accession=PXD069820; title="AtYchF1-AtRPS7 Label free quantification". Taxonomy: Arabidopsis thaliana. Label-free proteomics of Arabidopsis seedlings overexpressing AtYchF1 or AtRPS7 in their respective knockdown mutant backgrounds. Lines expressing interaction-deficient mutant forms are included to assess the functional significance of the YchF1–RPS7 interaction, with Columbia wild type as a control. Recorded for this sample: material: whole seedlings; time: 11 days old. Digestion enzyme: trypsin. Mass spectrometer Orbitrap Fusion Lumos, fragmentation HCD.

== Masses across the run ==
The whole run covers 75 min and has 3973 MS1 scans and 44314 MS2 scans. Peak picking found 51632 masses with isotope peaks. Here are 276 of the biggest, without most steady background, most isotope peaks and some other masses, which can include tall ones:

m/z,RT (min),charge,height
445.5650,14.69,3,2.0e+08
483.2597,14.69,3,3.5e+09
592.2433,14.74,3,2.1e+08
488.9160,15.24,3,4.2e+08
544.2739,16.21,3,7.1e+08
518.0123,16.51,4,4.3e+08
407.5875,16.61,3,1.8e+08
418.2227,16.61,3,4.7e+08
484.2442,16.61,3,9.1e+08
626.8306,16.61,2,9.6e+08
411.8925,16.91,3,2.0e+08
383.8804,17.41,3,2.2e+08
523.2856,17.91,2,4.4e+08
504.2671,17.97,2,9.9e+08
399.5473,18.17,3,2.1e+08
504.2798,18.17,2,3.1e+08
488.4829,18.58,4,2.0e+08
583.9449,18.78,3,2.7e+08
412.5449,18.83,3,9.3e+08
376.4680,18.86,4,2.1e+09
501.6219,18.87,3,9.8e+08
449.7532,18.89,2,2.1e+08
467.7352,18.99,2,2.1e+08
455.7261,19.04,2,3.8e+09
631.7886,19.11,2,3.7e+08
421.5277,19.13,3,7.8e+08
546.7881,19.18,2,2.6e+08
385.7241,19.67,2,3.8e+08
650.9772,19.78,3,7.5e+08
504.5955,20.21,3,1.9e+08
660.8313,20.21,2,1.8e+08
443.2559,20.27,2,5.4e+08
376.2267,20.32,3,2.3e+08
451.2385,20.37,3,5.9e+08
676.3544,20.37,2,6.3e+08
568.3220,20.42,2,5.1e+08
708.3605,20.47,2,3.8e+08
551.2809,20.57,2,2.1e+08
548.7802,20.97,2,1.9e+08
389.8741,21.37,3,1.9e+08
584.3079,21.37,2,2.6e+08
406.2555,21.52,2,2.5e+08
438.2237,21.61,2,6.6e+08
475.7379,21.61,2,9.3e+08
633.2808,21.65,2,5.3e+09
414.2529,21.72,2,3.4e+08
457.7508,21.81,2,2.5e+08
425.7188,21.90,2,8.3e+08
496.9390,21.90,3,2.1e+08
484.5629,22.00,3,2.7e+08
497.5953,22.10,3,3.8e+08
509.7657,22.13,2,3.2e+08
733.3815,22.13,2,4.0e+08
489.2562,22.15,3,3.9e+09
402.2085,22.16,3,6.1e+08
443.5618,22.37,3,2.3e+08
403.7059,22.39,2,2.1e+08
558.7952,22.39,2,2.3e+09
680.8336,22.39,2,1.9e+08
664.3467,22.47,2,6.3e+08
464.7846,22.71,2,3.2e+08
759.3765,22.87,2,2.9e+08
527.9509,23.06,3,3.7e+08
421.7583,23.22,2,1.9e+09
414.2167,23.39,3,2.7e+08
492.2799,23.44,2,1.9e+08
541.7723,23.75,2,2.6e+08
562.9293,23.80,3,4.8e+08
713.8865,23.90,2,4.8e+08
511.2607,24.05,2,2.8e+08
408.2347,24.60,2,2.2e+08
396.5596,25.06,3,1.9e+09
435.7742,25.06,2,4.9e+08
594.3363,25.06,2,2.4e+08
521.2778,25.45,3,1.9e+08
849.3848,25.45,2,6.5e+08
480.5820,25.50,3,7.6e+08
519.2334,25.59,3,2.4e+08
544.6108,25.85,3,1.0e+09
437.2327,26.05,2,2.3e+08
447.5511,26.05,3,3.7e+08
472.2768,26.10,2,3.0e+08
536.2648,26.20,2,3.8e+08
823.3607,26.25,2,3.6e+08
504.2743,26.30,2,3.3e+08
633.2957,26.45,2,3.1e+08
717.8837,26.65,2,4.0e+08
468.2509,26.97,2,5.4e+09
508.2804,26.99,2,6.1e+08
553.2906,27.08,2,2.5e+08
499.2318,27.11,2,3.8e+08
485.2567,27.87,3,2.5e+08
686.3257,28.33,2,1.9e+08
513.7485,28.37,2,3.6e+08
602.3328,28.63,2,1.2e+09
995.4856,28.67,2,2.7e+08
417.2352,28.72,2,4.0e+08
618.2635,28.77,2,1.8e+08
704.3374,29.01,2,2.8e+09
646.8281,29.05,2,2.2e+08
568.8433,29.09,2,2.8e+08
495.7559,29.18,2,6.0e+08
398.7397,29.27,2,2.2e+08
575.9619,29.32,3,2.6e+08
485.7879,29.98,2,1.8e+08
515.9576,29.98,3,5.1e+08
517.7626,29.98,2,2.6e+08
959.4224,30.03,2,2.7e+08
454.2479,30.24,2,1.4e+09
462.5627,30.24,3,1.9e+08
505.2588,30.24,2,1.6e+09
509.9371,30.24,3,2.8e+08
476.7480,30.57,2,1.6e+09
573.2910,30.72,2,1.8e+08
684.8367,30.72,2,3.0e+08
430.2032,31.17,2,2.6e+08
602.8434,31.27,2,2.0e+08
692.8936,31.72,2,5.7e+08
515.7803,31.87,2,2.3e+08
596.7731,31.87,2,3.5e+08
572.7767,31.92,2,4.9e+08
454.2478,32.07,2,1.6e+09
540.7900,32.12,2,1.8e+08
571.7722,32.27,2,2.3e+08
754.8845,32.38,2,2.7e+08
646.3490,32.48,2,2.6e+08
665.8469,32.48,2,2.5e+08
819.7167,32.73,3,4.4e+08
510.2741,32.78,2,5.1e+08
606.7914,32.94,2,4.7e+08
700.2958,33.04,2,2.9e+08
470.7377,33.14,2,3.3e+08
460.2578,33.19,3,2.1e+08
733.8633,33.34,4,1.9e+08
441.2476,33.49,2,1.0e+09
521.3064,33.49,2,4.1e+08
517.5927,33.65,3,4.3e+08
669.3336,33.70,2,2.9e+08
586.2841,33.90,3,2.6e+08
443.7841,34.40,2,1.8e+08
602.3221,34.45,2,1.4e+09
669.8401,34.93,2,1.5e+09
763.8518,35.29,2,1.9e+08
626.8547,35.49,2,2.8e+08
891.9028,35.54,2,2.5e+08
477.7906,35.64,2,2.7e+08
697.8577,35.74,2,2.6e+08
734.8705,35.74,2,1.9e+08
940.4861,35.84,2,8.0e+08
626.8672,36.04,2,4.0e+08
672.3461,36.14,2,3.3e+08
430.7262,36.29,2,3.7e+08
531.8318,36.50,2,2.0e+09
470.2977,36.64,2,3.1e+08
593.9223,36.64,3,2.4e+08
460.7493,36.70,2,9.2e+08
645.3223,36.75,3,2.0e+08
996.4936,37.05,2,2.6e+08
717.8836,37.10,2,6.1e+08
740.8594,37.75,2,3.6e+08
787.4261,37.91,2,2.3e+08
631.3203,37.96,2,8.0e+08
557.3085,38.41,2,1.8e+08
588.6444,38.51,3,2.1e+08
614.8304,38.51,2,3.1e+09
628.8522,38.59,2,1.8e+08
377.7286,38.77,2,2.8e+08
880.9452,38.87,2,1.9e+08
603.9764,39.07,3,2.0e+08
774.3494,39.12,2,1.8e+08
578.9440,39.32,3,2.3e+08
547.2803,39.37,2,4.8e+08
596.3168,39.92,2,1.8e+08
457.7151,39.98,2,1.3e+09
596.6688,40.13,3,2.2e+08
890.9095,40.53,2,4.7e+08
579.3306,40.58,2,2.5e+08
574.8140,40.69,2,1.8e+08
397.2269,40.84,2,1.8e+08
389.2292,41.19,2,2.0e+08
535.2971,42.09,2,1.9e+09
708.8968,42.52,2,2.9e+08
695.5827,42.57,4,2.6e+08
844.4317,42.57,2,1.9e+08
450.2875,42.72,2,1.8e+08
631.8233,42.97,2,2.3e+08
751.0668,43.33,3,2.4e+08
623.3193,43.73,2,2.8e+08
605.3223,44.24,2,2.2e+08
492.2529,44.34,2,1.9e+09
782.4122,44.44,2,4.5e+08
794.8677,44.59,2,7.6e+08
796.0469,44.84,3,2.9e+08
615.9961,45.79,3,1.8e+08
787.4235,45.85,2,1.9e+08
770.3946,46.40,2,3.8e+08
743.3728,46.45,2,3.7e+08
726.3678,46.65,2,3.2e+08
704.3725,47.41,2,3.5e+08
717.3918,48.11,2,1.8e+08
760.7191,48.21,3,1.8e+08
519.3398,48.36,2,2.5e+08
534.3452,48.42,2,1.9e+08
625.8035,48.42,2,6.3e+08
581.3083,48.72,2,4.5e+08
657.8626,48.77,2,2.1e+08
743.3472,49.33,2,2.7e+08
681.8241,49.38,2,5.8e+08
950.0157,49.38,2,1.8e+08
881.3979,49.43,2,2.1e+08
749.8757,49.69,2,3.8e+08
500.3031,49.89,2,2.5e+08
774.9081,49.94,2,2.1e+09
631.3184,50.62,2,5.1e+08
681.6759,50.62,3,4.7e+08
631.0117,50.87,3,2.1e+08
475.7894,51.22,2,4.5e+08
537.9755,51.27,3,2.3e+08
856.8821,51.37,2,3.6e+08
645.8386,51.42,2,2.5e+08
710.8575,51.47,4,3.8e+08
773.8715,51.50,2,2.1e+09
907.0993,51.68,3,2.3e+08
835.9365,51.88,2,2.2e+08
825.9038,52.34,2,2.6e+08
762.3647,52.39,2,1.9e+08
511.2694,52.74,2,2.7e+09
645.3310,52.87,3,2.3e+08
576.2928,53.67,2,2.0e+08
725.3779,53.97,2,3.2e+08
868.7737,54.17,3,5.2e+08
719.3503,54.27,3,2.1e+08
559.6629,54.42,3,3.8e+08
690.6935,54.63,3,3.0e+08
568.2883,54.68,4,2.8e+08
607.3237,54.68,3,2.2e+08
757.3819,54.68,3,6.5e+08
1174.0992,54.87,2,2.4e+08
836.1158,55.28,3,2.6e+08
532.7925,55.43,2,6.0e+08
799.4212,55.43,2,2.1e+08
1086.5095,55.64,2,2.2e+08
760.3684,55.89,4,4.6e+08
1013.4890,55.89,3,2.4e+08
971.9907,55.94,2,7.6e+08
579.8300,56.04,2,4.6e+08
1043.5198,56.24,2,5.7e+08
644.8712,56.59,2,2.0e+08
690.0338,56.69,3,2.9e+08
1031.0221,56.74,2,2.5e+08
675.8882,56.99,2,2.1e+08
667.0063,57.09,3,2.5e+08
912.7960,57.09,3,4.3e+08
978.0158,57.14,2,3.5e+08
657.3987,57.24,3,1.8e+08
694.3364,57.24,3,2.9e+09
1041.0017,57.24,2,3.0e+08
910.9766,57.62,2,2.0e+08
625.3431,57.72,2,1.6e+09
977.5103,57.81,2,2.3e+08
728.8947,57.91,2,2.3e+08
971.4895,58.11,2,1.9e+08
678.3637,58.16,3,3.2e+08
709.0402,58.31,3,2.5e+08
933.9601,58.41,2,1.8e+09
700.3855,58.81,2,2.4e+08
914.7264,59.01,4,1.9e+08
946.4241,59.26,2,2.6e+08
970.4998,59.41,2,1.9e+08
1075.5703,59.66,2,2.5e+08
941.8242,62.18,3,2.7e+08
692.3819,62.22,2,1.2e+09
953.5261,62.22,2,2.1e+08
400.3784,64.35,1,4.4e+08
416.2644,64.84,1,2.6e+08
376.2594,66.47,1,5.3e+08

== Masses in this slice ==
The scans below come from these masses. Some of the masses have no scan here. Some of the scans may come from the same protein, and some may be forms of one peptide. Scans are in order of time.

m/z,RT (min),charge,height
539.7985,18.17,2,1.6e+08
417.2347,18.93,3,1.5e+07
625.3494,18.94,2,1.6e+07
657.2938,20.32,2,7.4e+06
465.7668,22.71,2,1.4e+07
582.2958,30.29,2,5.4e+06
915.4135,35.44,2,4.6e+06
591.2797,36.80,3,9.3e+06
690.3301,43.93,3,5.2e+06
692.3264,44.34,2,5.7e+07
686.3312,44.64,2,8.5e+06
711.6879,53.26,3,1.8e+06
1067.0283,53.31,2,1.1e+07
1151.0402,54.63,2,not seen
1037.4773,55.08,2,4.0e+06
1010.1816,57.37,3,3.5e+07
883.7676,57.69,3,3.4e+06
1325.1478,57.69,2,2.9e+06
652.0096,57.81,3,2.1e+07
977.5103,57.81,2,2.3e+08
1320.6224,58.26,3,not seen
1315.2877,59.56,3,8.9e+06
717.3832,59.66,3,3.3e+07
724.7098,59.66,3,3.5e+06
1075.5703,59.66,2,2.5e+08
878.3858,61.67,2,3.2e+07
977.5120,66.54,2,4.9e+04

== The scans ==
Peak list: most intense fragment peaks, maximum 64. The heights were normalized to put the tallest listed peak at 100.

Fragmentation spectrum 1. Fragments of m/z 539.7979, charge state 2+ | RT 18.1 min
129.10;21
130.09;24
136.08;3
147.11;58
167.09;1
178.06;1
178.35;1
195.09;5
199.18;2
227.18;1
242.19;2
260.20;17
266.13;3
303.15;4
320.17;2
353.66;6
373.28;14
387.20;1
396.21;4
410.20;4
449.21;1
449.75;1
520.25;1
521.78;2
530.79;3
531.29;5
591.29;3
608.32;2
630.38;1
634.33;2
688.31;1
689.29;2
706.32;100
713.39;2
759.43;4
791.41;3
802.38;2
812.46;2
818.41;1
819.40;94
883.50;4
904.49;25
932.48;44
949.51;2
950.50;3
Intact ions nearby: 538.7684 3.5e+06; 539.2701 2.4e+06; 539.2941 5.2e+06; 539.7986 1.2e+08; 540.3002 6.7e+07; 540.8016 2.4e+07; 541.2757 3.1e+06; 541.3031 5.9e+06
Proposed peptide: YREAADLIK (near certain, 99%)
From: Ribulose bisphosphate carboxylase/oxygenase activase, chloroplastic (RCA, P10896)
Annotation: 129.10: y1-H2O+ | 130.09: y1-NH3+ | 136.08: Y immonium | 147.11: y1+ | 199.18: internal LI-CO | 227.18: internal LI | 242.19: y2-H2O+ | 260.20: y2+ | 303.15: b2-NH3+ | 320.17: b2+ | 353.66: b6++ | 373.28: y3+ | 410.20: b7++ | 449.21: b3+ | 449.75: y8-NH3++ | 520.25: b4+ | 530.79: parent-H2O++ | 531.29: parent-NH3++ | 591.29: b5+ | 630.38: y6+ | 688.31: b6-H2O+ | 689.29: b6-NH3+ | 706.32: b6+ | 759.43: y7+ | 791.41: a7+ | 802.38: b7-NH3+ | 819.40: b7+ | 904.49: a8+ | 932.48: b8+

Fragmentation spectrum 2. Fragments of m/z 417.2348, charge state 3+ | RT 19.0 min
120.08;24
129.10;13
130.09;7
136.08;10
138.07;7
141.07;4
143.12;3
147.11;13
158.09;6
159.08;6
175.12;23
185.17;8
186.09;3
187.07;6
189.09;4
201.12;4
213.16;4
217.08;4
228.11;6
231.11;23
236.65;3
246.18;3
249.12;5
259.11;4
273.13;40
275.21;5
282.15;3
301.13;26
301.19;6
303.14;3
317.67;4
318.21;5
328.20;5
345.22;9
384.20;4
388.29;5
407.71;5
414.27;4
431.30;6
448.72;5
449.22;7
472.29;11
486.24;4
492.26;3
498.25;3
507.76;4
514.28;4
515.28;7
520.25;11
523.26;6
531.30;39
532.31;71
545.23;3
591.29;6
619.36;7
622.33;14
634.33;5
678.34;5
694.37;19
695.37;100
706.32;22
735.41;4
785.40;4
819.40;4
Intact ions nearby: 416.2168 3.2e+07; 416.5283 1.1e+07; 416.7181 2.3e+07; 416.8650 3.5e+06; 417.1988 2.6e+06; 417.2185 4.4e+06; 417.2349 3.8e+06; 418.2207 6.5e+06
Against scan 1, this peptide measures about 171.10 Da heavier. Shared peaks include that scan's b3+, b4+, b5+, b6+, b7+ and y1+. Moved by the same mass: that scan's y2+ to 431.30 (y3+ here).
Proposed peptide: YREAADLIK[Carbamyl]K (very likely, 90%)
From: Ribulose bisphosphate carboxylase/oxygenase activase, chloroplastic (RCA, P10896)
Annotation: 129.10: y1-H2O+ | 130.09: y1-NH3+ | 136.08: Y immonium | 147.11: y1+ | 301.19: y2-NH3+ | 318.21: y2+ | 414.27: y3-NH3+ | 431.30: y3+ | 449.22: b3+ | 492.26: a4+ | 520.25: b4+ | 591.29: b5+ | 706.32: b6+ | 819.40: b7+

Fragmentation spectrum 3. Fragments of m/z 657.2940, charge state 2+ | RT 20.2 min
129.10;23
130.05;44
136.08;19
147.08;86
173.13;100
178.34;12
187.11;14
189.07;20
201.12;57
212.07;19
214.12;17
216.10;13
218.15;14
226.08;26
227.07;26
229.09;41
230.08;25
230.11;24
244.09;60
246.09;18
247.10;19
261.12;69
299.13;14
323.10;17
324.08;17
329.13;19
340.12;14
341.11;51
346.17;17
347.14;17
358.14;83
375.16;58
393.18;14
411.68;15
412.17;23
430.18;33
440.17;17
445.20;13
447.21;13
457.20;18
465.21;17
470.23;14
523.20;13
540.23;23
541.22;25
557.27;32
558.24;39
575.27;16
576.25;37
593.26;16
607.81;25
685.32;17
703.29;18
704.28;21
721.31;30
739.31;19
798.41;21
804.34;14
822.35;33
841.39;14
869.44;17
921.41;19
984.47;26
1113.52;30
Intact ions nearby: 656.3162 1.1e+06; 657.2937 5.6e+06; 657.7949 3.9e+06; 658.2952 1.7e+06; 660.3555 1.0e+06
Proposed peptide: MGGTTQYTVNNQ (near certain, 99%)
From: Ribulose bisphosphate carboxylase/oxygenase activase, chloroplastic (RCA, P10896)
Annotation: 130.05: y1-NH3+ | 136.08: Y immonium | 147.08: y1+ | 173.13: internal TV-CO | 189.07: b2+ | 201.12: internal TV | 214.12: internal VN | 216.10: internal GGT | 229.09: internal NN | 230.11: internal TQ | 244.09: y2-NH3+ | 246.09: b3+ | 261.12: y2+ | 347.14: b4+ | 358.14: y3-NH3+ | 375.16: y3+ | 393.18: internal TQY | 430.18: b5-H2O+ | 457.20: y4-NH3+ | 557.27: y5-H2O+ | 575.27: y5+ | 576.25: b6+ | 739.31: b7+ | 822.35: b8-H2O+ | 921.41: b9-H2O+

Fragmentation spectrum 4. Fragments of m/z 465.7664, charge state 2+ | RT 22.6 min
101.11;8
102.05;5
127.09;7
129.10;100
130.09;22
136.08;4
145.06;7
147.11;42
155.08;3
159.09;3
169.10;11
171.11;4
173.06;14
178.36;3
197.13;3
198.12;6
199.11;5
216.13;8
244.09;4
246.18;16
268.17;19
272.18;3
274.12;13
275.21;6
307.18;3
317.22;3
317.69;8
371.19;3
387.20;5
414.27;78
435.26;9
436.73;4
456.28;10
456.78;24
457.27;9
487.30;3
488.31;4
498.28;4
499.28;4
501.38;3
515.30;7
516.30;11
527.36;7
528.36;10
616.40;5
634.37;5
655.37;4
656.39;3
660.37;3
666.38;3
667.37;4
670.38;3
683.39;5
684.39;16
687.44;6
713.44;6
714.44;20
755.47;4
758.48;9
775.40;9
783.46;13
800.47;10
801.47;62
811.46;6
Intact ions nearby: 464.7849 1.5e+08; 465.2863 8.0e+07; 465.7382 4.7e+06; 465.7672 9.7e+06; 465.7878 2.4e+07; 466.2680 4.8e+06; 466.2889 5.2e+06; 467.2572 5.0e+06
Proposed peptide: [Carbamyl]-EAADLIKK (very likely, 90%)
From: Ribulose bisphosphate carboxylase/oxygenase activase, chloroplastic (RCA, P10896)
Annotation: 101.11: K immonium | 102.05: E immonium | 129.10: y1-H2O+ | 130.09: y1-NH3+ | 145.06: a1+ | 147.11: y1+ | 173.06: b1+ | 244.09: b2+ | 275.21: y2+ | 501.38: y4+ | 616.40: y5+ | 687.44: y6+ | 758.48: y7+

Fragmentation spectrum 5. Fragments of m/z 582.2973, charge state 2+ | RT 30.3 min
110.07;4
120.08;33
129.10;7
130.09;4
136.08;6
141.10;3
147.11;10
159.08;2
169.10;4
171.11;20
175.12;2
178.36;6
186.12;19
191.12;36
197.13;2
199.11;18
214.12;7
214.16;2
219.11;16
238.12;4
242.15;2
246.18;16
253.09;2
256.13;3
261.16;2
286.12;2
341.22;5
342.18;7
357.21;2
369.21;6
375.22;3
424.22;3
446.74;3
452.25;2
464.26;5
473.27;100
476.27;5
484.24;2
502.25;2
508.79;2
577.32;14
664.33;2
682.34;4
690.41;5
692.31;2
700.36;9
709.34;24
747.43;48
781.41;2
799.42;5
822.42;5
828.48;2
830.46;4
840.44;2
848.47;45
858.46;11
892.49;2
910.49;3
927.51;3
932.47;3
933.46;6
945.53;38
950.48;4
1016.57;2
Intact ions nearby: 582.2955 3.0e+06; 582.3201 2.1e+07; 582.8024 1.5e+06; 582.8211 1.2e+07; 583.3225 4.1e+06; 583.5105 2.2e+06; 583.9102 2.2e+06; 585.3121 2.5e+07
Proposed peptide: NVQLPGMYNK (very likely, 85%)
From: Ribulose bisphosphate carboxylase/oxygenase activase, chloroplastic (RCA, P10896)
Annotation: 129.10: y1-H2O+ | 130.09: y1-NH3+ | 136.08: Y immonium | 147.11: y1+ | 186.12: a2+ | 214.12: b2+ | 261.16: y2+ | 342.18: b3+ | 424.22: y3+ | 692.31: y6-NH3+ | 709.34: y6+ | 822.42: y7+ | 933.46: y8-NH3+ | 950.48: y8+

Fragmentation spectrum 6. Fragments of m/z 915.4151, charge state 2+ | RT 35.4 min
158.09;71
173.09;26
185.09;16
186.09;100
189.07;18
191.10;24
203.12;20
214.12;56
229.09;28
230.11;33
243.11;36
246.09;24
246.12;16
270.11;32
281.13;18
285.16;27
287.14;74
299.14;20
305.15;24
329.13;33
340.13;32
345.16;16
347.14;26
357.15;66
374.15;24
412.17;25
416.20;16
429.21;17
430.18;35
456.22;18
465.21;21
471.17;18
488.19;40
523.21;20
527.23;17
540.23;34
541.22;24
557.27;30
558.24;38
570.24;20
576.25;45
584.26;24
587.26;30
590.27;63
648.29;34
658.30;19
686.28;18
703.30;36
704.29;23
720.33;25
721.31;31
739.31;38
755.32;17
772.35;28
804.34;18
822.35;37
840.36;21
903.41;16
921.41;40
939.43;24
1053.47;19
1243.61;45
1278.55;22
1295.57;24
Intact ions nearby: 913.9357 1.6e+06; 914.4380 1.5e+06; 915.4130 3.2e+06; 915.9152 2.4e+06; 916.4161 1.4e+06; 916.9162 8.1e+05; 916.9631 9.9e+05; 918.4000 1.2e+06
Against scan 3, this peptide measures about 516.24 Da heavier. The peaks in common include that scan's b2+, b3+, b4+, b6+ and b7+.
Proposed peptide: MGGTTQYTVNNQMVNAT (near certain, 99%)
From: Ribulose bisphosphate carboxylase/oxygenase activase, chloroplastic (RCA, P10896)
Annotation: 173.09: y2-H2O+ | 189.07: b2+ | 191.10: y2+ | 246.09: b3+ | 285.16: internal VNA | 287.14: y3-H2O+ | 305.15: y3+ | 329.13: b4-H2O+ | 345.16: internal MVN | 347.14: b4+ | 357.15: internal NNQ | 374.15: internal NQM | 416.20: internal MVNA | 429.21: internal TVNN | 430.18: b5-H2O+ | 456.22: internal VNNQ | 488.19: internal NNQM | 558.24: b6-H2O+ | 576.25: b6+ | 739.31: b7+ | 822.35: b8-H2O+ | 840.36: b8+ | 921.41: b9-H2O+ | 939.43: b9+ | 1053.47: b10+ | 1278.55: b12-NH3+ | 1295.57: b12+

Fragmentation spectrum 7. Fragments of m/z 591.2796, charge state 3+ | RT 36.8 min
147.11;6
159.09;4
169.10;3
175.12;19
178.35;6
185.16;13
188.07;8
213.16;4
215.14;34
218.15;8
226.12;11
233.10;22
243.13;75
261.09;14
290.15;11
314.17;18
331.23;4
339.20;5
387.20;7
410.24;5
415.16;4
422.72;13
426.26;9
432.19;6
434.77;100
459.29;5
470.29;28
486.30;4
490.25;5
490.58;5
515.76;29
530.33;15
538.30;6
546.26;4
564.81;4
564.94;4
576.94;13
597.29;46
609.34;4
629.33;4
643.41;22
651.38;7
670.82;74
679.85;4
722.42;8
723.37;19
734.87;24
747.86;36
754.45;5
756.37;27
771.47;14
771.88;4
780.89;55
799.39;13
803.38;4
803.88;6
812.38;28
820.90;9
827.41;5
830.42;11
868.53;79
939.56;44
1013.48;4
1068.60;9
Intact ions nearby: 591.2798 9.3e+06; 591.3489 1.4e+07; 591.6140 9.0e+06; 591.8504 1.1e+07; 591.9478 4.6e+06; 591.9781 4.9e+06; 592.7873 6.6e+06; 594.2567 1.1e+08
Proposed peptide: MEK[Carbamyl]FYWAPTREDR (likely, 70%); alternatively [Carbamyl]-MEKFYWAPTREDR (long shot, 20%)
The fragments leave the site open.
From: Ribulose bisphosphate carboxylase/oxygenase activase, chloroplastic (RCA, P10896)
Annotation for the first candidate: 159.09: W immonium | 175.12: y1+ | 233.10: a2+ | 261.09: b2+ | 290.15: y2+ | 387.20: y6++ | 415.16: b3-NH3+ | 422.72: y7++ | 432.19: b3+ | 515.76: y8++ | 597.29: y9++ | 670.82: y10++ | 747.86: y11-NH3++ | 756.37: y11++ | 812.38: y12-NH3++ | 820.90: y12++ | 827.41: y7-NH3+ | 1013.48: y8-NH3+

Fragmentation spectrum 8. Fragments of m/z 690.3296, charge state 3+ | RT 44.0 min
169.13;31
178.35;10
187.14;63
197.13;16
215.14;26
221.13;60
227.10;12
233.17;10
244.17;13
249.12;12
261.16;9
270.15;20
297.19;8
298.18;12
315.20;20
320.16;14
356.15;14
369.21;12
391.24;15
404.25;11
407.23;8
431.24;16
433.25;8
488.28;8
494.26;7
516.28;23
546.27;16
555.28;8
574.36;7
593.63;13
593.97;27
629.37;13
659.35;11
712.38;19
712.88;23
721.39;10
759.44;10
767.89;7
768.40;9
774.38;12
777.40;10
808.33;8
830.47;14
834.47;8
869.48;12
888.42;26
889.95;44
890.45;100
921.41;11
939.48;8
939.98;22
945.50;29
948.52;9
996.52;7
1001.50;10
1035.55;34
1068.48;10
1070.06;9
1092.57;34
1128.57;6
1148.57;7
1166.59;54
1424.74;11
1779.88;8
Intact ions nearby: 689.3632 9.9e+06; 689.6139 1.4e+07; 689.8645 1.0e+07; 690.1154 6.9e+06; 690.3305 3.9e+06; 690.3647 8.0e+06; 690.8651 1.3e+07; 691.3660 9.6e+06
Proposed peptide: K[Carbamyl]GKMC[Carbamidomethyl]C[Carbamidomethyl]LFINDLDAGAGR (long shot, 25%); alternatively [Carbamyl]-KGKMC[Carbamidomethyl]C[Carbamidomethyl]LFINDLDAGAGR (long shot, 5%)
The fragments leave the site open.
From: Ribulose bisphosphate carboxylase/oxygenase activase, chloroplastic (RCA, P10896), if the peptide is right
Annotation for the first candidate: 431.24: y5+ | 546.27: y6+ | 659.35: y7+ | 774.38: y8+ | 808.33: b6+ | 888.42: y9+ | 921.41: b7+ | 1001.50: y10+ | 1068.48: b8+ | 1148.57: y11+

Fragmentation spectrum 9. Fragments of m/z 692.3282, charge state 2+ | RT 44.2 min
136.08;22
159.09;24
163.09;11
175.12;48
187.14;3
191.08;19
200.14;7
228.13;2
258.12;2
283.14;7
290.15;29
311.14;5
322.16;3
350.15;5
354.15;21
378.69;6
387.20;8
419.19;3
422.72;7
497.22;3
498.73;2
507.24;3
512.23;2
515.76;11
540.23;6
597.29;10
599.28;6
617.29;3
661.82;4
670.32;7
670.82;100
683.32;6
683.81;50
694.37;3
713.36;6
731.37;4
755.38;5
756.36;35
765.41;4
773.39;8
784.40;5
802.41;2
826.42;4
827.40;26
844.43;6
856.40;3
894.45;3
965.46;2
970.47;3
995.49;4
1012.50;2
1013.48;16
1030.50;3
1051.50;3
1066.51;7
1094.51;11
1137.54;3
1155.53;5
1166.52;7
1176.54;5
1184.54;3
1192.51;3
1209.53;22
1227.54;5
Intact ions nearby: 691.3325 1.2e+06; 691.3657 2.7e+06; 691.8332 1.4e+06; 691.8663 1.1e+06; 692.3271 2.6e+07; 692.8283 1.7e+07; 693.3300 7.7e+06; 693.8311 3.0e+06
Proposed peptide: [Carbamyl]-FYWAPTREDR (very likely, 90%)
From: Ribulose bisphosphate carboxylase/oxygenase activase, chloroplastic (RCA, P10896)
Annotation: 136.08: Y immonium | 159.09: W immonium | 163.09: a1+ | 175.12: y1+ | 191.08: b1+ | 258.12: internal WA | 290.15: y2+ | 322.16: internal YW-CO | 350.15: internal YW | 354.15: b2+ | 378.69: y6-NH3++ | 387.20: y6++ | 419.19: y3+ | 422.72: y7++ | 507.24: y8-NH3++ | 512.23: a3+ | 515.76: y8++ | 540.23: b3+ | 597.29: y9++ | 599.28: internal PTRED | 683.32: parent-H2O++ | 683.81: parent-NH3++ | 755.38: y6-H2O+ | 756.36: y6-NH3+ | 773.39: y6+ | 826.42: y7-H2O+ | 827.40: y7-NH3+ | 844.43: y7+ | 965.46: b7+ | 1012.50: y8-H2O+ | 1013.48: y8-NH3+ | 1030.50: y8+ | 1066.51: a8+ | 1094.51: b8+ | 1176.54: y9-NH3+ | 1192.51: b9-NH3+ | 1209.53: b9+

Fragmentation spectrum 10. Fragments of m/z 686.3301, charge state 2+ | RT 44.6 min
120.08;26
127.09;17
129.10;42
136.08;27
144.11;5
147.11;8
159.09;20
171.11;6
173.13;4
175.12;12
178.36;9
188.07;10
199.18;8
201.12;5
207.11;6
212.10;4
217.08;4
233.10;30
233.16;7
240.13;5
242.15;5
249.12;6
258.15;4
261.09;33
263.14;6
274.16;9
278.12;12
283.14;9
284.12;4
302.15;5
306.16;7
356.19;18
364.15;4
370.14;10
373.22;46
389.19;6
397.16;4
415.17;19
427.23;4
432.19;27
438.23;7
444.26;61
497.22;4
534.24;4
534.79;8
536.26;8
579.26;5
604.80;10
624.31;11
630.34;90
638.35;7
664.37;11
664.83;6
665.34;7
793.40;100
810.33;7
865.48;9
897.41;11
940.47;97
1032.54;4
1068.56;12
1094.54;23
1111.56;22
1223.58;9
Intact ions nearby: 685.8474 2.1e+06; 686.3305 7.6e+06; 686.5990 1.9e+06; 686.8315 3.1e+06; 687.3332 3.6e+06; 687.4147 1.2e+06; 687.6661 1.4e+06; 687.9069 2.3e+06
Proposed peptide: MEK[Carbamyl]FYWAPTR (likely, 80%); alternatively [Carbamyl]-MEKFYWAPTR (long shot, 10%)
The fragments leave the site open.
From: Ribulose bisphosphate carboxylase/oxygenase activase, chloroplastic (RCA, P10896)
Annotation for the first candidate: 120.08: F immonium | 136.08: Y immonium | 159.09: W immonium | 175.12: y1+ | 233.10: a2+ | 261.09: b2+ | 356.19: y3-NH3+ | 373.22: y3+ | 415.17: b3-NH3+ | 427.23: y4-NH3+ | 432.19: b3+ | 444.26: y4+ | 497.22: internal FYW | 579.26: b4+ | 630.34: y5+ | 793.40: y6+ | 940.47: y7+ | 1094.54: y8-NH3+ | 1223.58: y9-NH3+

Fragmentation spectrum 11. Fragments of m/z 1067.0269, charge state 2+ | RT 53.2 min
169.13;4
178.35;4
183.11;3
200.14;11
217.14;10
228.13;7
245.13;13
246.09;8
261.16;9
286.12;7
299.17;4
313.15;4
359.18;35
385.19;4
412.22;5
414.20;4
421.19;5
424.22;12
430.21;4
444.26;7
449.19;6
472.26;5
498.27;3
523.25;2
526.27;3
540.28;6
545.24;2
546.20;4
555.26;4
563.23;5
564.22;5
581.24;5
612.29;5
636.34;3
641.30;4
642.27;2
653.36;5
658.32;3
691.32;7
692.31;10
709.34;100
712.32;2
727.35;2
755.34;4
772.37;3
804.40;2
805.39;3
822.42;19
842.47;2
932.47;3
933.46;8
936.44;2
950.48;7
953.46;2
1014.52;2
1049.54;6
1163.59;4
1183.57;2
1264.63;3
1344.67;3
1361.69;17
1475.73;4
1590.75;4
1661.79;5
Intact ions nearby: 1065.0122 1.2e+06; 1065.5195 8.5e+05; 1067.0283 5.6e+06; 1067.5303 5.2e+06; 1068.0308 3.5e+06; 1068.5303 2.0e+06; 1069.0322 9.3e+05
Compared with scan 5, the neutral mass is about 969.46 Da heavier. Shared peaks include scan 5's y2+, y3+, y6+, y7+ and y8+. Moved by the same mass: that scan's b2+ to 1183.57 (b11+ here).
Proposed peptide: LMNIADNPTNVQLPGMYNK (near certain, 99%)
From: Ribulose bisphosphate carboxylase/oxygenase activase, chloroplastic (RCA, P10896)
Annotation: 200.14: internal NI-CO | 217.14: a2+ | 228.13: internal NI | 245.13: b2+ | 246.09: internal MN | 261.16: y2+ | 286.12: internal PGM | 299.17: internal NIA | 313.15: internal NPT | 359.18: b3+ | 412.22: internal PTNV | 414.20: internal NIAD | 424.22: y3+ | 430.21: internal MNIA | 444.26: a4+ | 449.19: internal PGMY | 472.26: b4+ | 526.27: b5-NH3+ | 540.28: internal PTNVQ | 555.26: y4+ | 563.23: internal PGMYN | 612.29: y5+ | 641.30: b6-NH3+ | 653.36: internal PTNVQL | 658.32: b6+ | 692.31: y6-NH3+ | 709.34: y6+ | 755.34: b7-NH3+ | 772.37: b7+ | 805.39: y7-NH3+ | 822.42: y7+ | 933.46: y8-NH3+ | 936.44: y17-NH3++ | 950.48: y8+ | 1049.54: y9+ | 1163.59: y10+ | 1183.57: b11+ | 1264.63: y11+ | 1344.67: y12-NH3+ | 1361.69: y12+ | 1475.73: y13+ | 1590.75: y14+ | 1661.79: y15+

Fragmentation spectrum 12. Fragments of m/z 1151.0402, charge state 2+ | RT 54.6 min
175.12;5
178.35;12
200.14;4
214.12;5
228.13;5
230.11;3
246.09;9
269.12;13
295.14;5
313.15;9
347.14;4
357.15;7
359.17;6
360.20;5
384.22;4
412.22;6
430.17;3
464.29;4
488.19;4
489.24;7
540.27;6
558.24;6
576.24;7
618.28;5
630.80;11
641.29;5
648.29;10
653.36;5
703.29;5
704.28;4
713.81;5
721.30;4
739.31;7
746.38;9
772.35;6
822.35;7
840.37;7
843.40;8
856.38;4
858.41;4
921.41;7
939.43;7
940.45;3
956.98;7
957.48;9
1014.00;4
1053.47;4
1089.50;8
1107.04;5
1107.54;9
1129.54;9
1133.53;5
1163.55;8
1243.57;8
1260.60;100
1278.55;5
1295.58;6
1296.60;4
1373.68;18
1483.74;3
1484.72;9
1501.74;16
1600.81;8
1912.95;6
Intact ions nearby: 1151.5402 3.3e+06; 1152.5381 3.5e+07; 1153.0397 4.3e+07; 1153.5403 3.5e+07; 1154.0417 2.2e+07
Relative to scan 6, the neutral mass is about 471.25 Da heavier. The peaks in common include scan 6's b3+, b4+, b6+, b7+, b8+, b9+, b10+ and b12+.
Proposed peptide: MGGTTQYTVNNQMVNATLMNI (very likely, 90%)
From: Ribulose bisphosphate carboxylase/oxygenase activase, chloroplastic (RCA, P10896)
Annotation: 246.09: b3+ | 347.14: b4+ | 430.17: b5-H2O+ | 558.24: b6-H2O+ | 576.24: b6+ | 721.30: b7-H2O+ | 739.31: b7+ | 822.35: b8-H2O+ | 840.37: b8+ | 921.41: b9-H2O+ | 939.43: b9+ | 1053.47: b10+ | 1278.55: b12-NH3+ | 1295.58: b12+

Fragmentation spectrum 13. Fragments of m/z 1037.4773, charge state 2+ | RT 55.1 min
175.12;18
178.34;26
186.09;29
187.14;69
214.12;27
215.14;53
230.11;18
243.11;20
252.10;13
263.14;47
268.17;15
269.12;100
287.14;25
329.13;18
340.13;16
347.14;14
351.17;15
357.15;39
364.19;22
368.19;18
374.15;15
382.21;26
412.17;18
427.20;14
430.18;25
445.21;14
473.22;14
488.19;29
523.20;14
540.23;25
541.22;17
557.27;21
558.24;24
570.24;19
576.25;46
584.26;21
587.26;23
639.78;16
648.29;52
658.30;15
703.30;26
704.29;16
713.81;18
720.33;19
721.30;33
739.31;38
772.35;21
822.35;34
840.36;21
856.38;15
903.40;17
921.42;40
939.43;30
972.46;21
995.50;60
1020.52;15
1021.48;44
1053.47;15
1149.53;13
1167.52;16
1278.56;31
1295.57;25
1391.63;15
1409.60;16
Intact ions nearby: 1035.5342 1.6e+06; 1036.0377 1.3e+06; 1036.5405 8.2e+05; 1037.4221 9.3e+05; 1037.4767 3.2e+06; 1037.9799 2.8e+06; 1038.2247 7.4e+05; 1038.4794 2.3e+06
Compared with scan 12, this peptide measures about 227.13 Da lighter. The peaks in common include scan 12's b4+, b6+, b7+, b8+, b9+, b10+ and b12+.
Proposed peptide: MGGTTQYTVNNQMVNATLM (near certain, 99%)
From: Ribulose bisphosphate carboxylase/oxygenase activase, chloroplastic (RCA, P10896)
Annotation: 263.14: y2+ | 269.12: internal NAT-H2O | 287.14: internal NAT | 329.13: b4-H2O+ | 347.14: b4+ | 357.15: internal NNQ | 364.19: y3+ | 374.15: internal NQM | 430.18: b5-H2O+ | 473.22: internal NQMV | 488.19: internal NNQM | 558.24: b6-H2O+ | 576.25: b6+ | 721.30: b7-H2O+ | 739.31: b7+ | 822.35: b8-H2O+ | 840.36: b8+ | 921.42: b9-H2O+ | 939.43: b9+ | 1021.48: y9+ | 1053.47: b10+ | 1167.52: b11+ | 1295.57: b12+ | 1409.60: b13-NH3+

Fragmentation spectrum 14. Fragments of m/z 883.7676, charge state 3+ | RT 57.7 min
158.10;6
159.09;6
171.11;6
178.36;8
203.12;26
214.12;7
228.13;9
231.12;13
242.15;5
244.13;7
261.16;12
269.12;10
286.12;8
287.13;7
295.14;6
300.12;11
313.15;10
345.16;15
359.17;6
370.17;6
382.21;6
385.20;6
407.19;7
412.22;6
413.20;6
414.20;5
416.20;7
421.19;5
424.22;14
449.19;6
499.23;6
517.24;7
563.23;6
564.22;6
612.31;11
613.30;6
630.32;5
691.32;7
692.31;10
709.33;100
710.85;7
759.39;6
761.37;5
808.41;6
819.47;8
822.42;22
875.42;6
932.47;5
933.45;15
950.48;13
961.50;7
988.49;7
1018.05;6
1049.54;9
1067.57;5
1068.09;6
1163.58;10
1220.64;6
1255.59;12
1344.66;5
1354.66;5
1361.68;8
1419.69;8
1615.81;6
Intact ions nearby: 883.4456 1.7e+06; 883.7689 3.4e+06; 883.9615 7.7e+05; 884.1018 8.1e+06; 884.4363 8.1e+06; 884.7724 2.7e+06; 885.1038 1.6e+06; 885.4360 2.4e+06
Against scan 11, this peptide measures about 516.24 Da heavier. Recurring here: scan 11's y2+, y3+, y6+, y7+, y8+, y9+, y10+ and y12+. Shifted by that mass: that scan's b2+ to 761.37 (b7+ here), b3+ to 875.42 (b8+ here), b4+ to 988.49 (b9+ here).
Proposed peptide: MVNATLMNIADNPTNVQLPGMYNK (near certain, 99%)
From: Ribulose bisphosphate carboxylase/oxygenase activase, chloroplastic (RCA, P10896)
Annotation: 203.12: a2+ | 214.12: internal VN | 228.13: internal NI | 231.12: b2+ | 242.15: internal QL | 244.13: y2-NH3+ | 261.16: y2+ | 269.12: internal NAT-H2O | 286.12: internal PGM | 287.13: internal NAT | 295.14: internal NPT-H2O | 313.15: internal NPT | 345.16: b3+ | 359.17: internal LMN | 407.19: y3-NH3+ | 412.22: internal PTNV | 414.20: internal NIAD | 416.20: b4+ | 424.22: y3+ | 449.19: internal PGMY | 499.23: b5-H2O+ | 517.24: b5+ | 563.23: internal PGMYN | 613.30: b6-NH3+ | 630.32: b6+ | 692.31: y6-NH3+ | 709.33: y6+ | 761.37: b7+ | 822.42: y7+ | 875.42: b8+ | 933.45: y8-NH3+ | 950.48: y8+ | 988.49: b9+ | 1049.54: y9+ | 1163.58: y10+ | 1344.66: y12-NH3+ | 1361.68: y12+

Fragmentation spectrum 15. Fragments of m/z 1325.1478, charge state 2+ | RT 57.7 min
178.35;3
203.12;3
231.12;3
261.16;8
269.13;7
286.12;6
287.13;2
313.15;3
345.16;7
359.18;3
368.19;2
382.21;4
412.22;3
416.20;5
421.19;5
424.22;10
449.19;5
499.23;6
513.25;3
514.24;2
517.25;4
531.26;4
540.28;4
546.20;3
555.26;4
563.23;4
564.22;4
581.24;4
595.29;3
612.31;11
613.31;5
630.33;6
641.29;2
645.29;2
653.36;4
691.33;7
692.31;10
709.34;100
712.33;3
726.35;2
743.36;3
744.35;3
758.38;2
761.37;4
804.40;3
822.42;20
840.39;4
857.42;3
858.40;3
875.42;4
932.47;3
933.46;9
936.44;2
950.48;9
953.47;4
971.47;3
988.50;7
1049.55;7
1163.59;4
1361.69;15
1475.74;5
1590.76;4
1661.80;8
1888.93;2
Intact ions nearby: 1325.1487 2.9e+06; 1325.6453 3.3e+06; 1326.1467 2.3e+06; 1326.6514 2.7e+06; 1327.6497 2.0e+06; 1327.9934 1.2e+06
The same neutral mass as scan 14, at another charge and at about the same time. Recurring here: that scan's y2+, y3+, y6+, y7+, y8+, y9+, y10+ and y12+.
Proposed peptide: MVNATLMNIADNPTNVQLPGMYNK (near certain, 99%)
From: Ribulose bisphosphate carboxylase/oxygenase activase, chloroplastic (RCA, P10896)
Annotation: 203.12: a2+ | 231.12: b2+ | 261.16: y2+ | 269.13: internal NAT-H2O | 286.12: internal PGM | 287.13: internal NAT | 313.15: internal NPT | 345.16: b3+ | 359.18: internal LMN | 412.22: internal PTNV | 416.20: b4+ | 424.22: y3+ | 449.19: internal PGMY | 499.23: b5-H2O+ | 517.25: b5+ | 540.28: internal PTNVQ | 555.26: y4+ | 563.23: internal PGMYN | 613.31: b6-NH3+ | 630.33: b6+ | 653.36: internal PTNVQL | 692.31: y6-NH3+ | 709.34: y6+ | 743.36: b7-H2O+ | 761.37: b7+ | 822.42: y7+ | 875.42: b8+ | 933.46: y8-NH3+ | 950.48: y8+ | 971.47: b9-NH3+ | 988.50: b9+ | 1049.55: y9+ | 1163.59: y10+ | 1361.69: y12+ | 1475.74: y13+ | 1590.76: y14+ | 1661.80: y15+ | 1888.93: y17+

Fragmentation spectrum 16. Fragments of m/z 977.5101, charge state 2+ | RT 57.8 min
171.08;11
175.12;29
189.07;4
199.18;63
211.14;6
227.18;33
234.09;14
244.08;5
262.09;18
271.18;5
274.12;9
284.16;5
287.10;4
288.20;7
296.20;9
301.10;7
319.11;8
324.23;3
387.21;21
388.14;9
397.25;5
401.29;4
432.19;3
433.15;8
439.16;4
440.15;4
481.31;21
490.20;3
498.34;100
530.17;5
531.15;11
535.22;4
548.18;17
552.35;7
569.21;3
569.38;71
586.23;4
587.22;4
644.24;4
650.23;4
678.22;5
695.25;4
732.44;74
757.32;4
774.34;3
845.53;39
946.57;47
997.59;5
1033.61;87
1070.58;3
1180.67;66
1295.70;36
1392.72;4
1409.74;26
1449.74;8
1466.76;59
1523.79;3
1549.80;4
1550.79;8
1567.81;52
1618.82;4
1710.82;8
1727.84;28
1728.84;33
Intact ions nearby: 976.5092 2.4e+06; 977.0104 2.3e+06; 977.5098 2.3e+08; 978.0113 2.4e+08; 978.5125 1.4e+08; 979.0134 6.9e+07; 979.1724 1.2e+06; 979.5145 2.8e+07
Proposed peptide: IIC[Carbamidomethyl]TGNDFSTLYAPLIR (near certain, 99%)
From: Ribulose bisphosphate carboxylase/oxygenase activase, chloroplastic (RCA, P10896)
Annotation: 175.12: y1+ | 199.18: a2+ | 211.14: internal PL | 227.18: b2+ | 234.09: internal C[Carbamidomethyl]T-CO | 244.08: internal C[Carbamidomethyl]T-H2O | 262.09: internal C[Carbamidomethyl]T | 271.18: y2-NH3+ | 274.12: internal IC[Carbamidomethyl] | 287.10: internal GND | 288.20: y2+ | 301.10: internal C[Carbamidomethyl]TG-H2O | 319.11: internal C[Carbamidomethyl]TG | 324.23: internal PLI | 387.21: b3+ | 388.14: internal TGND | 401.29: y3+ | 432.19: internal IC[Carbamidomethyl]TG | 433.15: internal C[Carbamidomethyl]TGN | 481.31: y4-NH3+ | 498.34: y4+ | 552.35: y5-NH3+ | 569.38: y5+ | 732.44: y6+ | 757.32: b7-NH3+ | 774.34: b7+ | 845.53: y7+ | 946.57: y8+ | 1033.61: y9+ | 1180.67: y10+ | 1295.70: y11+ | 1392.72: y12-NH3+ | 1409.74: y12+ | 1449.74: y13-NH3+ | 1466.76: y13+ | 1549.80: y14-H2O+ | 1550.79: y14-NH3+ | 1567.81: y14+ | 1710.82: y15-NH3+ | 1727.84: y15+ | 1728.84: y15+ 13C

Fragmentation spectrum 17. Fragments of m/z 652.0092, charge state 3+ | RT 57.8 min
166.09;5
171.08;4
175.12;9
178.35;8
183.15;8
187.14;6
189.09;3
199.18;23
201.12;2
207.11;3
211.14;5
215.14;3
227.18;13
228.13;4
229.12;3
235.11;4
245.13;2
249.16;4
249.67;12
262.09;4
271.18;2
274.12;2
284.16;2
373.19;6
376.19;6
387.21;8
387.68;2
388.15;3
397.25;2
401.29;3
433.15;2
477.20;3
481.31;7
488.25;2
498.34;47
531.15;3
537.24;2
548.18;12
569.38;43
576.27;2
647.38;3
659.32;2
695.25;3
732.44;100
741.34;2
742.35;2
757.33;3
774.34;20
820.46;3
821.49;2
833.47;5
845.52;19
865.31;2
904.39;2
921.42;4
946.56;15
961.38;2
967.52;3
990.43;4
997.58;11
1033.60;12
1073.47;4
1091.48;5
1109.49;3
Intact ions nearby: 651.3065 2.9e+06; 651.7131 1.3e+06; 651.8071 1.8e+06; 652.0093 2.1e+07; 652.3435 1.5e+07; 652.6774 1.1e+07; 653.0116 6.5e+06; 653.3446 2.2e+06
Same neutral mass as scan 16, at another charge and at about the same time. Recurring here: scan 16's y1+, y3+, y4+, y5+, y6+, y7+, y8+ and y9+.
Proposed peptide: IIC[Carbamidomethyl]TGNDFSTLYAPLIR (near certain, 99%)
From: Ribulose bisphosphate carboxylase/oxygenase activase, chloroplastic (RCA, P10896)
Annotation: 171.08: internal ST-H2O | 175.12: y1+ | 183.15: internal PL-CO | 187.14: internal TL-CO | 189.09: internal ST | 199.18: a2+ | 207.11: internal FS-CO | 211.14: internal PL | 215.14: internal TL | 227.18: b2+ | 235.11: internal FS | 249.67: y4++ | 262.09: internal C[Carbamidomethyl]T | 271.18: y2-NH3+ | 274.12: internal IC[Carbamidomethyl] | 387.21: b3+ | 388.15: internal TGND | 401.29: y3+ | 433.15: internal C[Carbamidomethyl]TGN | 481.31: y4-NH3+ | 488.25: b4+ | 498.34: y4+ | 569.38: y5+ | 659.32: b6+ | 732.44: y6+ | 774.34: b7+ | 845.52: y7+ | 904.39: b8-NH3+ | 921.42: b8+ | 946.56: y8+ | 990.43: b9-H2O+ | 1033.60: y9+ | 1091.48: b10-H2O+ | 1109.49: b10+

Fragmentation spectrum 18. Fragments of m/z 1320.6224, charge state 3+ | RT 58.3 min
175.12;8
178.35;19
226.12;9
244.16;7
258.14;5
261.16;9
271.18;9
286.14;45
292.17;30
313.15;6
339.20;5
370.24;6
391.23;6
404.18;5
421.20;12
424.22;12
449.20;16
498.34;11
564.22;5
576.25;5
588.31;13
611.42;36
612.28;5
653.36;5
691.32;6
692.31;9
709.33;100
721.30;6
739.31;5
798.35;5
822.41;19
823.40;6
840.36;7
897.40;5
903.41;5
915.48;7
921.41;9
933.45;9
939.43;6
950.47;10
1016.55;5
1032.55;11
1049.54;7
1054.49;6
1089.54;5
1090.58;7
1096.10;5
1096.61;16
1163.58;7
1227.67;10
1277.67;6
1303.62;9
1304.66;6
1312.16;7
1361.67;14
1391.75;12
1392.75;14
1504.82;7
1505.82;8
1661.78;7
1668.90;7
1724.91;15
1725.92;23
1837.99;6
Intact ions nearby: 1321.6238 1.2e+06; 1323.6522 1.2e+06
Proposed peptide: MGGTTQYTVNNQM[Oxidation]VNATLMNIADNPTNVQLPGMYNK (toss-up, 50%); alternatively MGGTTQYTVNNQMVNATLM[Oxidation]NIADNPTNVQLPGMYNK (toss-up, 40%)
The fragments leave the site open.
From: Ribulose bisphosphate carboxylase/oxygenase activase, chloroplastic (RCA, P10896)
Annotation for the first candidate: 261.16: y2+ | 313.15: internal NPT | 339.20: internal QLP | 424.22: y3+ | 576.25: b6+ | 612.28: y5+ | 653.36: internal PTNVQL | 692.31: y6-NH3+ | 709.33: y6+ | 721.30: b7-H2O+ | 739.31: b7+ | 822.41: y7+ | 840.36: b8+ | 921.41: b9-H2O+ | 933.45: y8-NH3+ | 939.43: b9+ | 950.47: y8+ | 1049.54: y9+ | 1163.58: y10+ | 1361.67: y12+ | 1661.78: y15+
Likely interfering peptide: ADVYKPQLGYISTLNSYDLPILR (2+, m/z 1320.21): 175.12: y1+ | 286.14: b3+ | 498.34: y4+ | 611.42: y5+ | 1090.58: y9+ | 1391.75: y12+ | 1837.99: y16+

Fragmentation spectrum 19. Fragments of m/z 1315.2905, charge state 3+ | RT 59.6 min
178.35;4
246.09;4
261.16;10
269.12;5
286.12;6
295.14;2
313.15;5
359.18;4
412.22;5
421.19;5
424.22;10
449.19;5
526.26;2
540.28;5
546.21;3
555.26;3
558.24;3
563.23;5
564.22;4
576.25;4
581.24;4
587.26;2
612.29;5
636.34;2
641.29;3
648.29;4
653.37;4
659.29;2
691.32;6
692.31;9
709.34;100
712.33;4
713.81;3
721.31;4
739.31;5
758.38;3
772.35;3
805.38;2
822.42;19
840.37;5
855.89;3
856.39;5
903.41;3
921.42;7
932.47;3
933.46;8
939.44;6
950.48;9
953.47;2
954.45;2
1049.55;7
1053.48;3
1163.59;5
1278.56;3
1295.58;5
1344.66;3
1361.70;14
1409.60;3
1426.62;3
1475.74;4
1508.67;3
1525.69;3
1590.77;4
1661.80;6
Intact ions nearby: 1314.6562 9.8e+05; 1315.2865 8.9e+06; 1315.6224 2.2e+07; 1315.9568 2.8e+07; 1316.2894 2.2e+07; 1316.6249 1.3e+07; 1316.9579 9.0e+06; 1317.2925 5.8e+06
Compared with scan 15, this peptide measures about 1294.57 Da heavier. The peaks in common include that scan's y7+, y8+, y9+, y10+, y12+, y13+, y14+ and y15+. Moved by the same mass: that scan's b2+ to 1525.69 (b14+ here).
Proposed peptide: MGGTTQYTVNNQMVNATLMNIADNPTNVQLPGMYNK (near certain, 99%)
From: Ribulose bisphosphate carboxylase/oxygenase activase, chloroplastic (RCA, P10896)
Annotation: 246.09: b3+ | 261.16: y2+ | 286.12: internal PGM | 295.14: internal NPT-H2O | 313.15: internal NPT | 359.18: internal QMV | 412.22: internal PTNV | 424.22: y3+ | 449.19: internal PGMY | 540.28: internal PTNVQ | 555.26: y4+ | 558.24: b6-H2O+ | 563.23: internal PGMYN | 576.25: b6+ | 612.29: y5+ | 653.37: internal PTNVQL | 692.31: y6-NH3+ | 709.34: y6+ | 721.31: b7-H2O+ | 739.31: b7+ | 805.38: y7-NH3+ | 822.42: y7+ | 840.37: b8+ | 921.42: b9-H2O+ | 933.46: y8-NH3+ | 939.44: b9+ | 950.48: y8+ | 1049.55: y9+ | 1053.48: b10+ | 1163.59: y10+ | 1278.56: b12-NH3+ | 1295.58: b12+ | 1344.66: y12-NH3+ | 1361.70: y12+ | 1409.60: b13-NH3+ | 1426.62: b13+ | 1475.74: y13+ | 1508.67: b14-NH3+ | 1525.69: b14+ | 1590.77: y14+ | 1661.80: y15+

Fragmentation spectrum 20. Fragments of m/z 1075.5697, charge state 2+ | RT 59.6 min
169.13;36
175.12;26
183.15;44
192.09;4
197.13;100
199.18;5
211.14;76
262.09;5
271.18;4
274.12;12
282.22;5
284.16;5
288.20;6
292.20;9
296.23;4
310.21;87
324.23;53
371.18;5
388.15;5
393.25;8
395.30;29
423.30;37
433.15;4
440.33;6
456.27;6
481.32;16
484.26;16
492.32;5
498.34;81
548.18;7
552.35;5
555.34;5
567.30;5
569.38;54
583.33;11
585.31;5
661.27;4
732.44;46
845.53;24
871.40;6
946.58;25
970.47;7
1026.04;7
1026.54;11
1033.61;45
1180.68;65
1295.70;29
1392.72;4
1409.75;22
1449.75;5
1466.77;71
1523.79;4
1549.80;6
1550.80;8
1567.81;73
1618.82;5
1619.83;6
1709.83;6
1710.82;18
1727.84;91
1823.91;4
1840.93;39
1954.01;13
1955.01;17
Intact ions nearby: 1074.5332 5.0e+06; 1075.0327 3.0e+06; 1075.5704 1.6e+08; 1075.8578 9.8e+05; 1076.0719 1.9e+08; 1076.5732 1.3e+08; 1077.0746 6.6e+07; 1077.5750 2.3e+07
Compared with scan 17, the neutral mass is about 196.12 Da heavier. Recurring here: that scan's y1+, y4+, y5+, y6+, y7+, y8+ and y9+. Shifted by that mass: that scan's b2+ to 423.30 (b4+ here), b3+ to 583.33 (b5+ here), b7+ to 970.47 (b9+ here).
Proposed peptide: VPIIC[Carbamidomethyl]TGNDFSTLYAPLIR (near certain, 99%)
From: Ribulose bisphosphate carboxylase/oxygenase activase, chloroplastic (RCA, P10896)
Annotation: 169.13: a2+ | 175.12: y1+ | 183.15: internal PI-CO | 197.13: b2+ | 211.14: internal PI | 262.09: internal C[Carbamidomethyl]T | 271.18: y2-NH3+ | 274.12: internal IC[Carbamidomethyl] | 282.22: a3+ | 288.20: y2+ | 292.20: b3-H2O+ | 310.21: b3+ | 324.23: internal PII | 388.15: internal TGND | 395.30: a4+ | 423.30: b4+ | 433.15: internal C[Carbamidomethyl]TGN | 481.32: y4-NH3+ | 484.26: internal PIIC[Carbamidomethyl] | 498.34: y4+ | 552.35: y5-NH3+ | 555.34: a5+ | 569.38: y5+ | 583.33: b5+ | 585.31: internal PIIC[Carbamidomethyl]T | 732.44: y6+ | 845.53: y7+ | 946.58: y8+ | 970.47: b9+ | 1026.04: y18++ | 1026.54: y18++ 13C | 1033.61: y9+ | 1180.68: y10+ | 1295.70: y11+ | 1392.72: y12-NH3+ | 1409.75: y12+ | 1449.75: y13-NH3+ | 1466.77: y13+ | 1549.80: y14-H2O+ | 1550.80: y14-NH3+ | 1567.81: y14+ | 1709.83: y15-H2O+ | 1710.82: y15-NH3+ | 1727.84: y15+ | 1823.91: y16-NH3+ | 1840.93: y16+ | 1954.01: y17+ | 1955.01: y17+ 13C

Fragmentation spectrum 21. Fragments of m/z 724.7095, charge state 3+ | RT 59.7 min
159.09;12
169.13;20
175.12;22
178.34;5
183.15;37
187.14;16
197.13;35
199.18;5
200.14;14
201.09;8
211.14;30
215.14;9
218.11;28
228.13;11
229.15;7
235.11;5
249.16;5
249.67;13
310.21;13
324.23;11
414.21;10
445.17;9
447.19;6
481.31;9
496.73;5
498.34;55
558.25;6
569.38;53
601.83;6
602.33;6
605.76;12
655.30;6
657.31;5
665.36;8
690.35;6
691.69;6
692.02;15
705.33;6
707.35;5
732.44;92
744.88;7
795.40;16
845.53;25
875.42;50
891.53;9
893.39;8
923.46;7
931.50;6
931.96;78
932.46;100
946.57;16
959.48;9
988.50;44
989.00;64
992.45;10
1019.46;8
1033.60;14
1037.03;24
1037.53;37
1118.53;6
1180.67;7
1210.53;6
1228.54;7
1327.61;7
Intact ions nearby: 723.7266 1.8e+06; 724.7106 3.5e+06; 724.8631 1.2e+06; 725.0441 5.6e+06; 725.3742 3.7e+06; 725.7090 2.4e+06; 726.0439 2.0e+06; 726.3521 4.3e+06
Against scan 20, this peptide measures about 21.98 Da heavier. Shared peaks include that scan's y1+, y4+, y5+, y6+, y7+, y8+, y9+ and y10+. Shifted by that mass, divided by the ion's charge: that scan's b9+ to 992.45, y18++ to 1037.03.
Proposed peptide: VPIIC[Carbamidomethyl]TGNDFSTLYAPLIR and a sodium ion in place of a proton (+21.982 Da), position not fixed by the fragments (very likely, 90%)
From: Ribulose bisphosphate carboxylase/oxygenase activase, chloroplastic (RCA, P10896)
Annotation: 169.13: a2+ | 175.12: y1+ | 183.15: internal PI-CO | 187.14: internal TL-CO | 197.13: b2+ | 211.14: internal PI | 215.14: internal TL | 235.11: internal FS | 249.67: y4++ | 310.21: b3+ | 324.23: internal PII | 481.31: y4-NH3+ | 498.34: y4+ | 569.38: y5+ | 691.69: y18+++ | 732.44: y6+ | 744.88: y13++ | 795.40: y14++ | 845.53: y7+ | 875.42: y15++ | 931.96: y16++ | 932.46: y16++ 13C | 946.57: y8+ | 988.50: y17++ | 989.00: y17++ 13C | 992.45: b9+ | 1033.60: y9+ | 1037.03: y18++ | 1037.53: y18++ 13C | 1180.67: y10+ | 1327.61: b12+

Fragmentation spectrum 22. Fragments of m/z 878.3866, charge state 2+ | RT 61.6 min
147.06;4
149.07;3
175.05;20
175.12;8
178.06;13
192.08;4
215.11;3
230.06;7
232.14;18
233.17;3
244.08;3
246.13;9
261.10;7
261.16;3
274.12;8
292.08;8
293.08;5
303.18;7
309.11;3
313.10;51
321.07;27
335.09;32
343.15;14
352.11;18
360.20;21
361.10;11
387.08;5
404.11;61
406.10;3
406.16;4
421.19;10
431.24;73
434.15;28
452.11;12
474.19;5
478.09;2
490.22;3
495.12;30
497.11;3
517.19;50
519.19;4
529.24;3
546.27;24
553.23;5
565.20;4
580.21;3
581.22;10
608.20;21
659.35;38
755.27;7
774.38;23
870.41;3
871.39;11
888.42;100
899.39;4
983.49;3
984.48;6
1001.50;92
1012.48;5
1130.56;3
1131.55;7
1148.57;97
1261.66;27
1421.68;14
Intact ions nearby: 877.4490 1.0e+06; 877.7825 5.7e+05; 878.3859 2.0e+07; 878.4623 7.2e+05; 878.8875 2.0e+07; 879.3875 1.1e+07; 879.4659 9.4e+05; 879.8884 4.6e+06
Proposed peptide: [Carbamyl]-MC[Carbamidomethyl]C[Carbamidomethyl]LFINDLDAGAGR (very likely, 90%)
From: Ribulose bisphosphate carboxylase/oxygenase activase, chloroplastic (RCA, P10896)
Annotation: 147.06: a1+ | 175.05: b1+ | 175.12: y1+ | 215.11: y2-NH3+ | 232.14: y2+ | 233.17: internal LF-CO | 246.13: internal C[Carbamidomethyl]L-CO | 261.16: internal LF | 274.12: internal C[Carbamidomethyl]L | 293.08: internal C[Carbamidomethyl]C[Carbamidomethyl]-CO | 303.18: y3+ | 321.07: internal C[Carbamidomethyl]C[Carbamidomethyl] | 335.09: b2+ | 360.20: y4+ | 421.19: internal C[Carbamidomethyl]LF | 431.24: y5+ | 434.15: internal C[Carbamidomethyl]C[Carbamidomethyl]L | 495.12: b3+ | 529.24: y6-NH3+ | 546.27: y6+ | 580.21: a4+ | 581.22: internal C[Carbamidomethyl]C[Carbamidomethyl]LF | 608.20: b4+ | 659.35: y7+ | 755.27: b5+ | 774.38: y8+ | 870.41: y9-H2O+ | 871.39: y9-NH3+ | 888.42: y9+ | 983.49: y10-H2O+ | 984.48: y10-NH3+ | 1001.50: y10+ | 1130.56: y11-H2O+ | 1131.55: y11-NH3+ | 1148.57: y11+ | 1261.66: y12+ | 1421.68: y13+

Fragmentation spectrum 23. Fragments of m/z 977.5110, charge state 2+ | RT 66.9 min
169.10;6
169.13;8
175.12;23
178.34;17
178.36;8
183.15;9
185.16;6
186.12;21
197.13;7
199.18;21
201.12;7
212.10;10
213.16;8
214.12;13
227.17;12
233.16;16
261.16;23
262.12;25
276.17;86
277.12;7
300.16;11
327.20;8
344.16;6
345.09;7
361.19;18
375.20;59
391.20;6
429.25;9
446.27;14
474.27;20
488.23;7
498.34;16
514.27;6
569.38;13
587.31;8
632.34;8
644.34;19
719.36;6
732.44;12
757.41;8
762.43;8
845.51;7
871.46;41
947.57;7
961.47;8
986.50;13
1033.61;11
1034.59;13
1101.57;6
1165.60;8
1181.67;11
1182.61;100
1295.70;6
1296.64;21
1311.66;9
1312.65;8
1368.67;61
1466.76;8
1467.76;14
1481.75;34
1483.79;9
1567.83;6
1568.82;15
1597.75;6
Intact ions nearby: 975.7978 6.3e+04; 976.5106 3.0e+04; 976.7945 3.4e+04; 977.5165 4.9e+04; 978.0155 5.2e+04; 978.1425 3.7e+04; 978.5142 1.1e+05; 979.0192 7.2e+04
The same neutral mass as scan 17, in a different charge state, but 9 min later. Recurring here: scan 17's b2+, y1+, y4+, y5+, y6+, y7+ and y9+.
Proposed peptide: IIC[Carbamidomethyl]TGNDFSTLYAPLIR (very likely, 90%)
From: Ribulose bisphosphate carboxylase/oxygenase activase, chloroplastic (RCA, P10896)
Annotation: 175.12: y1+ | 199.18: a2+ | 227.17: b2+ | 498.34: y4+ | 569.38: y5+ | 732.44: y6+ | 845.51: y7+ | 1033.61: y9+ | 1295.70: y11+ | 1466.76: y13+ | 1467.76: y13+ 13C | 1567.83: y14+

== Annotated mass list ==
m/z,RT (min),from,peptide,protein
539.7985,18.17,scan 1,YREAADLIK,RCA
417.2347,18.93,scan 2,YREAADLIK[Carbamyl]K,RCA
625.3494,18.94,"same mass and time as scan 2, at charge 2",YREAADLIK[Carbamyl]K,RCA
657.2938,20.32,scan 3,MGGTTQYTVNNQ,RCA
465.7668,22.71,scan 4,[Carbamyl]-EAADLIKK,RCA
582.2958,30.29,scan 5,NVQLPGMYNK,RCA
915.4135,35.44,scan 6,MGGTTQYTVNNQMVNAT,RCA
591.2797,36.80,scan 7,MEK[Carbamyl]FYWAPTREDR (site uncertain),RCA
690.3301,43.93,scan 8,K[Carbamyl]GKMC[Carbamidomethyl]C[Carbamidomethyl]LFINDLDAGAGR (only a guess),"RCA, if the peptide is right"
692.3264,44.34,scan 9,[Carbamyl]-FYWAPTREDR,RCA
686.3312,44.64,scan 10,MEK[Carbamyl]FYWAPTR (site uncertain),RCA
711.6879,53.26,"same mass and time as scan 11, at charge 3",LMNIADNPTNVQLPGMYNK,RCA
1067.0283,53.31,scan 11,LMNIADNPTNVQLPGMYNK,RCA
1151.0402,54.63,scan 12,MGGTTQYTVNNQMVNATLMNI,RCA
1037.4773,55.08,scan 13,MGGTTQYTVNNQMVNATLM,RCA
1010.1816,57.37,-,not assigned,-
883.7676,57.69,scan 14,MVNATLMNIADNPTNVQLPGMYNK,RCA
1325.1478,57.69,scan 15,MVNATLMNIADNPTNVQLPGMYNK,RCA
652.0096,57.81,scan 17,IIC[Carbamidomethyl]TGNDFSTLYAPLIR,RCA
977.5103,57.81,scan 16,IIC[Carbamidomethyl]TGNDFSTLYAPLIR,RCA
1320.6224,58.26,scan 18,MGGTTQYTVNNQM[Oxidation]VNATLMNIADNPTNVQLPGMYNK (site uncertain),RCA
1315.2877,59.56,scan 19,MGGTTQYTVNNQMVNATLMNIADNPTNVQLPGMYNK,RCA
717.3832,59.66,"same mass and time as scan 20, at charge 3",VPIIC[Carbamidomethyl]TGNDFSTLYAPLIR,RCA
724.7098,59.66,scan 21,VPIIC[Carbamidomethyl]TGNDFSTLYAPLIR with a sodium ion in place of a proton (+21.982 Da); the site is not settled,RCA
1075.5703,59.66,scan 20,VPIIC[Carbamidomethyl]TGNDFSTLYAPLIR,RCA
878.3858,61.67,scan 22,[Carbamyl]-MC[Carbamidomethyl]C[Carbamidomethyl]LFINDLDAGAGR,RCA
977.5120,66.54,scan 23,IIC[Carbamidomethyl]TGNDFSTLYAPLIR,RCA

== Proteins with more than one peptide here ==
- Scans 1, 2, 3, 4, 5, 6, 7, 9, 10, 11, 12, 13, 14, 15, 16, 17, 18, 19, 20, 21, 22 and 23: 17 peptides of Ribulose bisphosphate carboxylase/oxygenase activase, chloroplastic (RCA, P10896). These scans cover residues 210-219, 222-272, 278-296 and 300-312 of its 474 residues. Scan 8 may belong here too.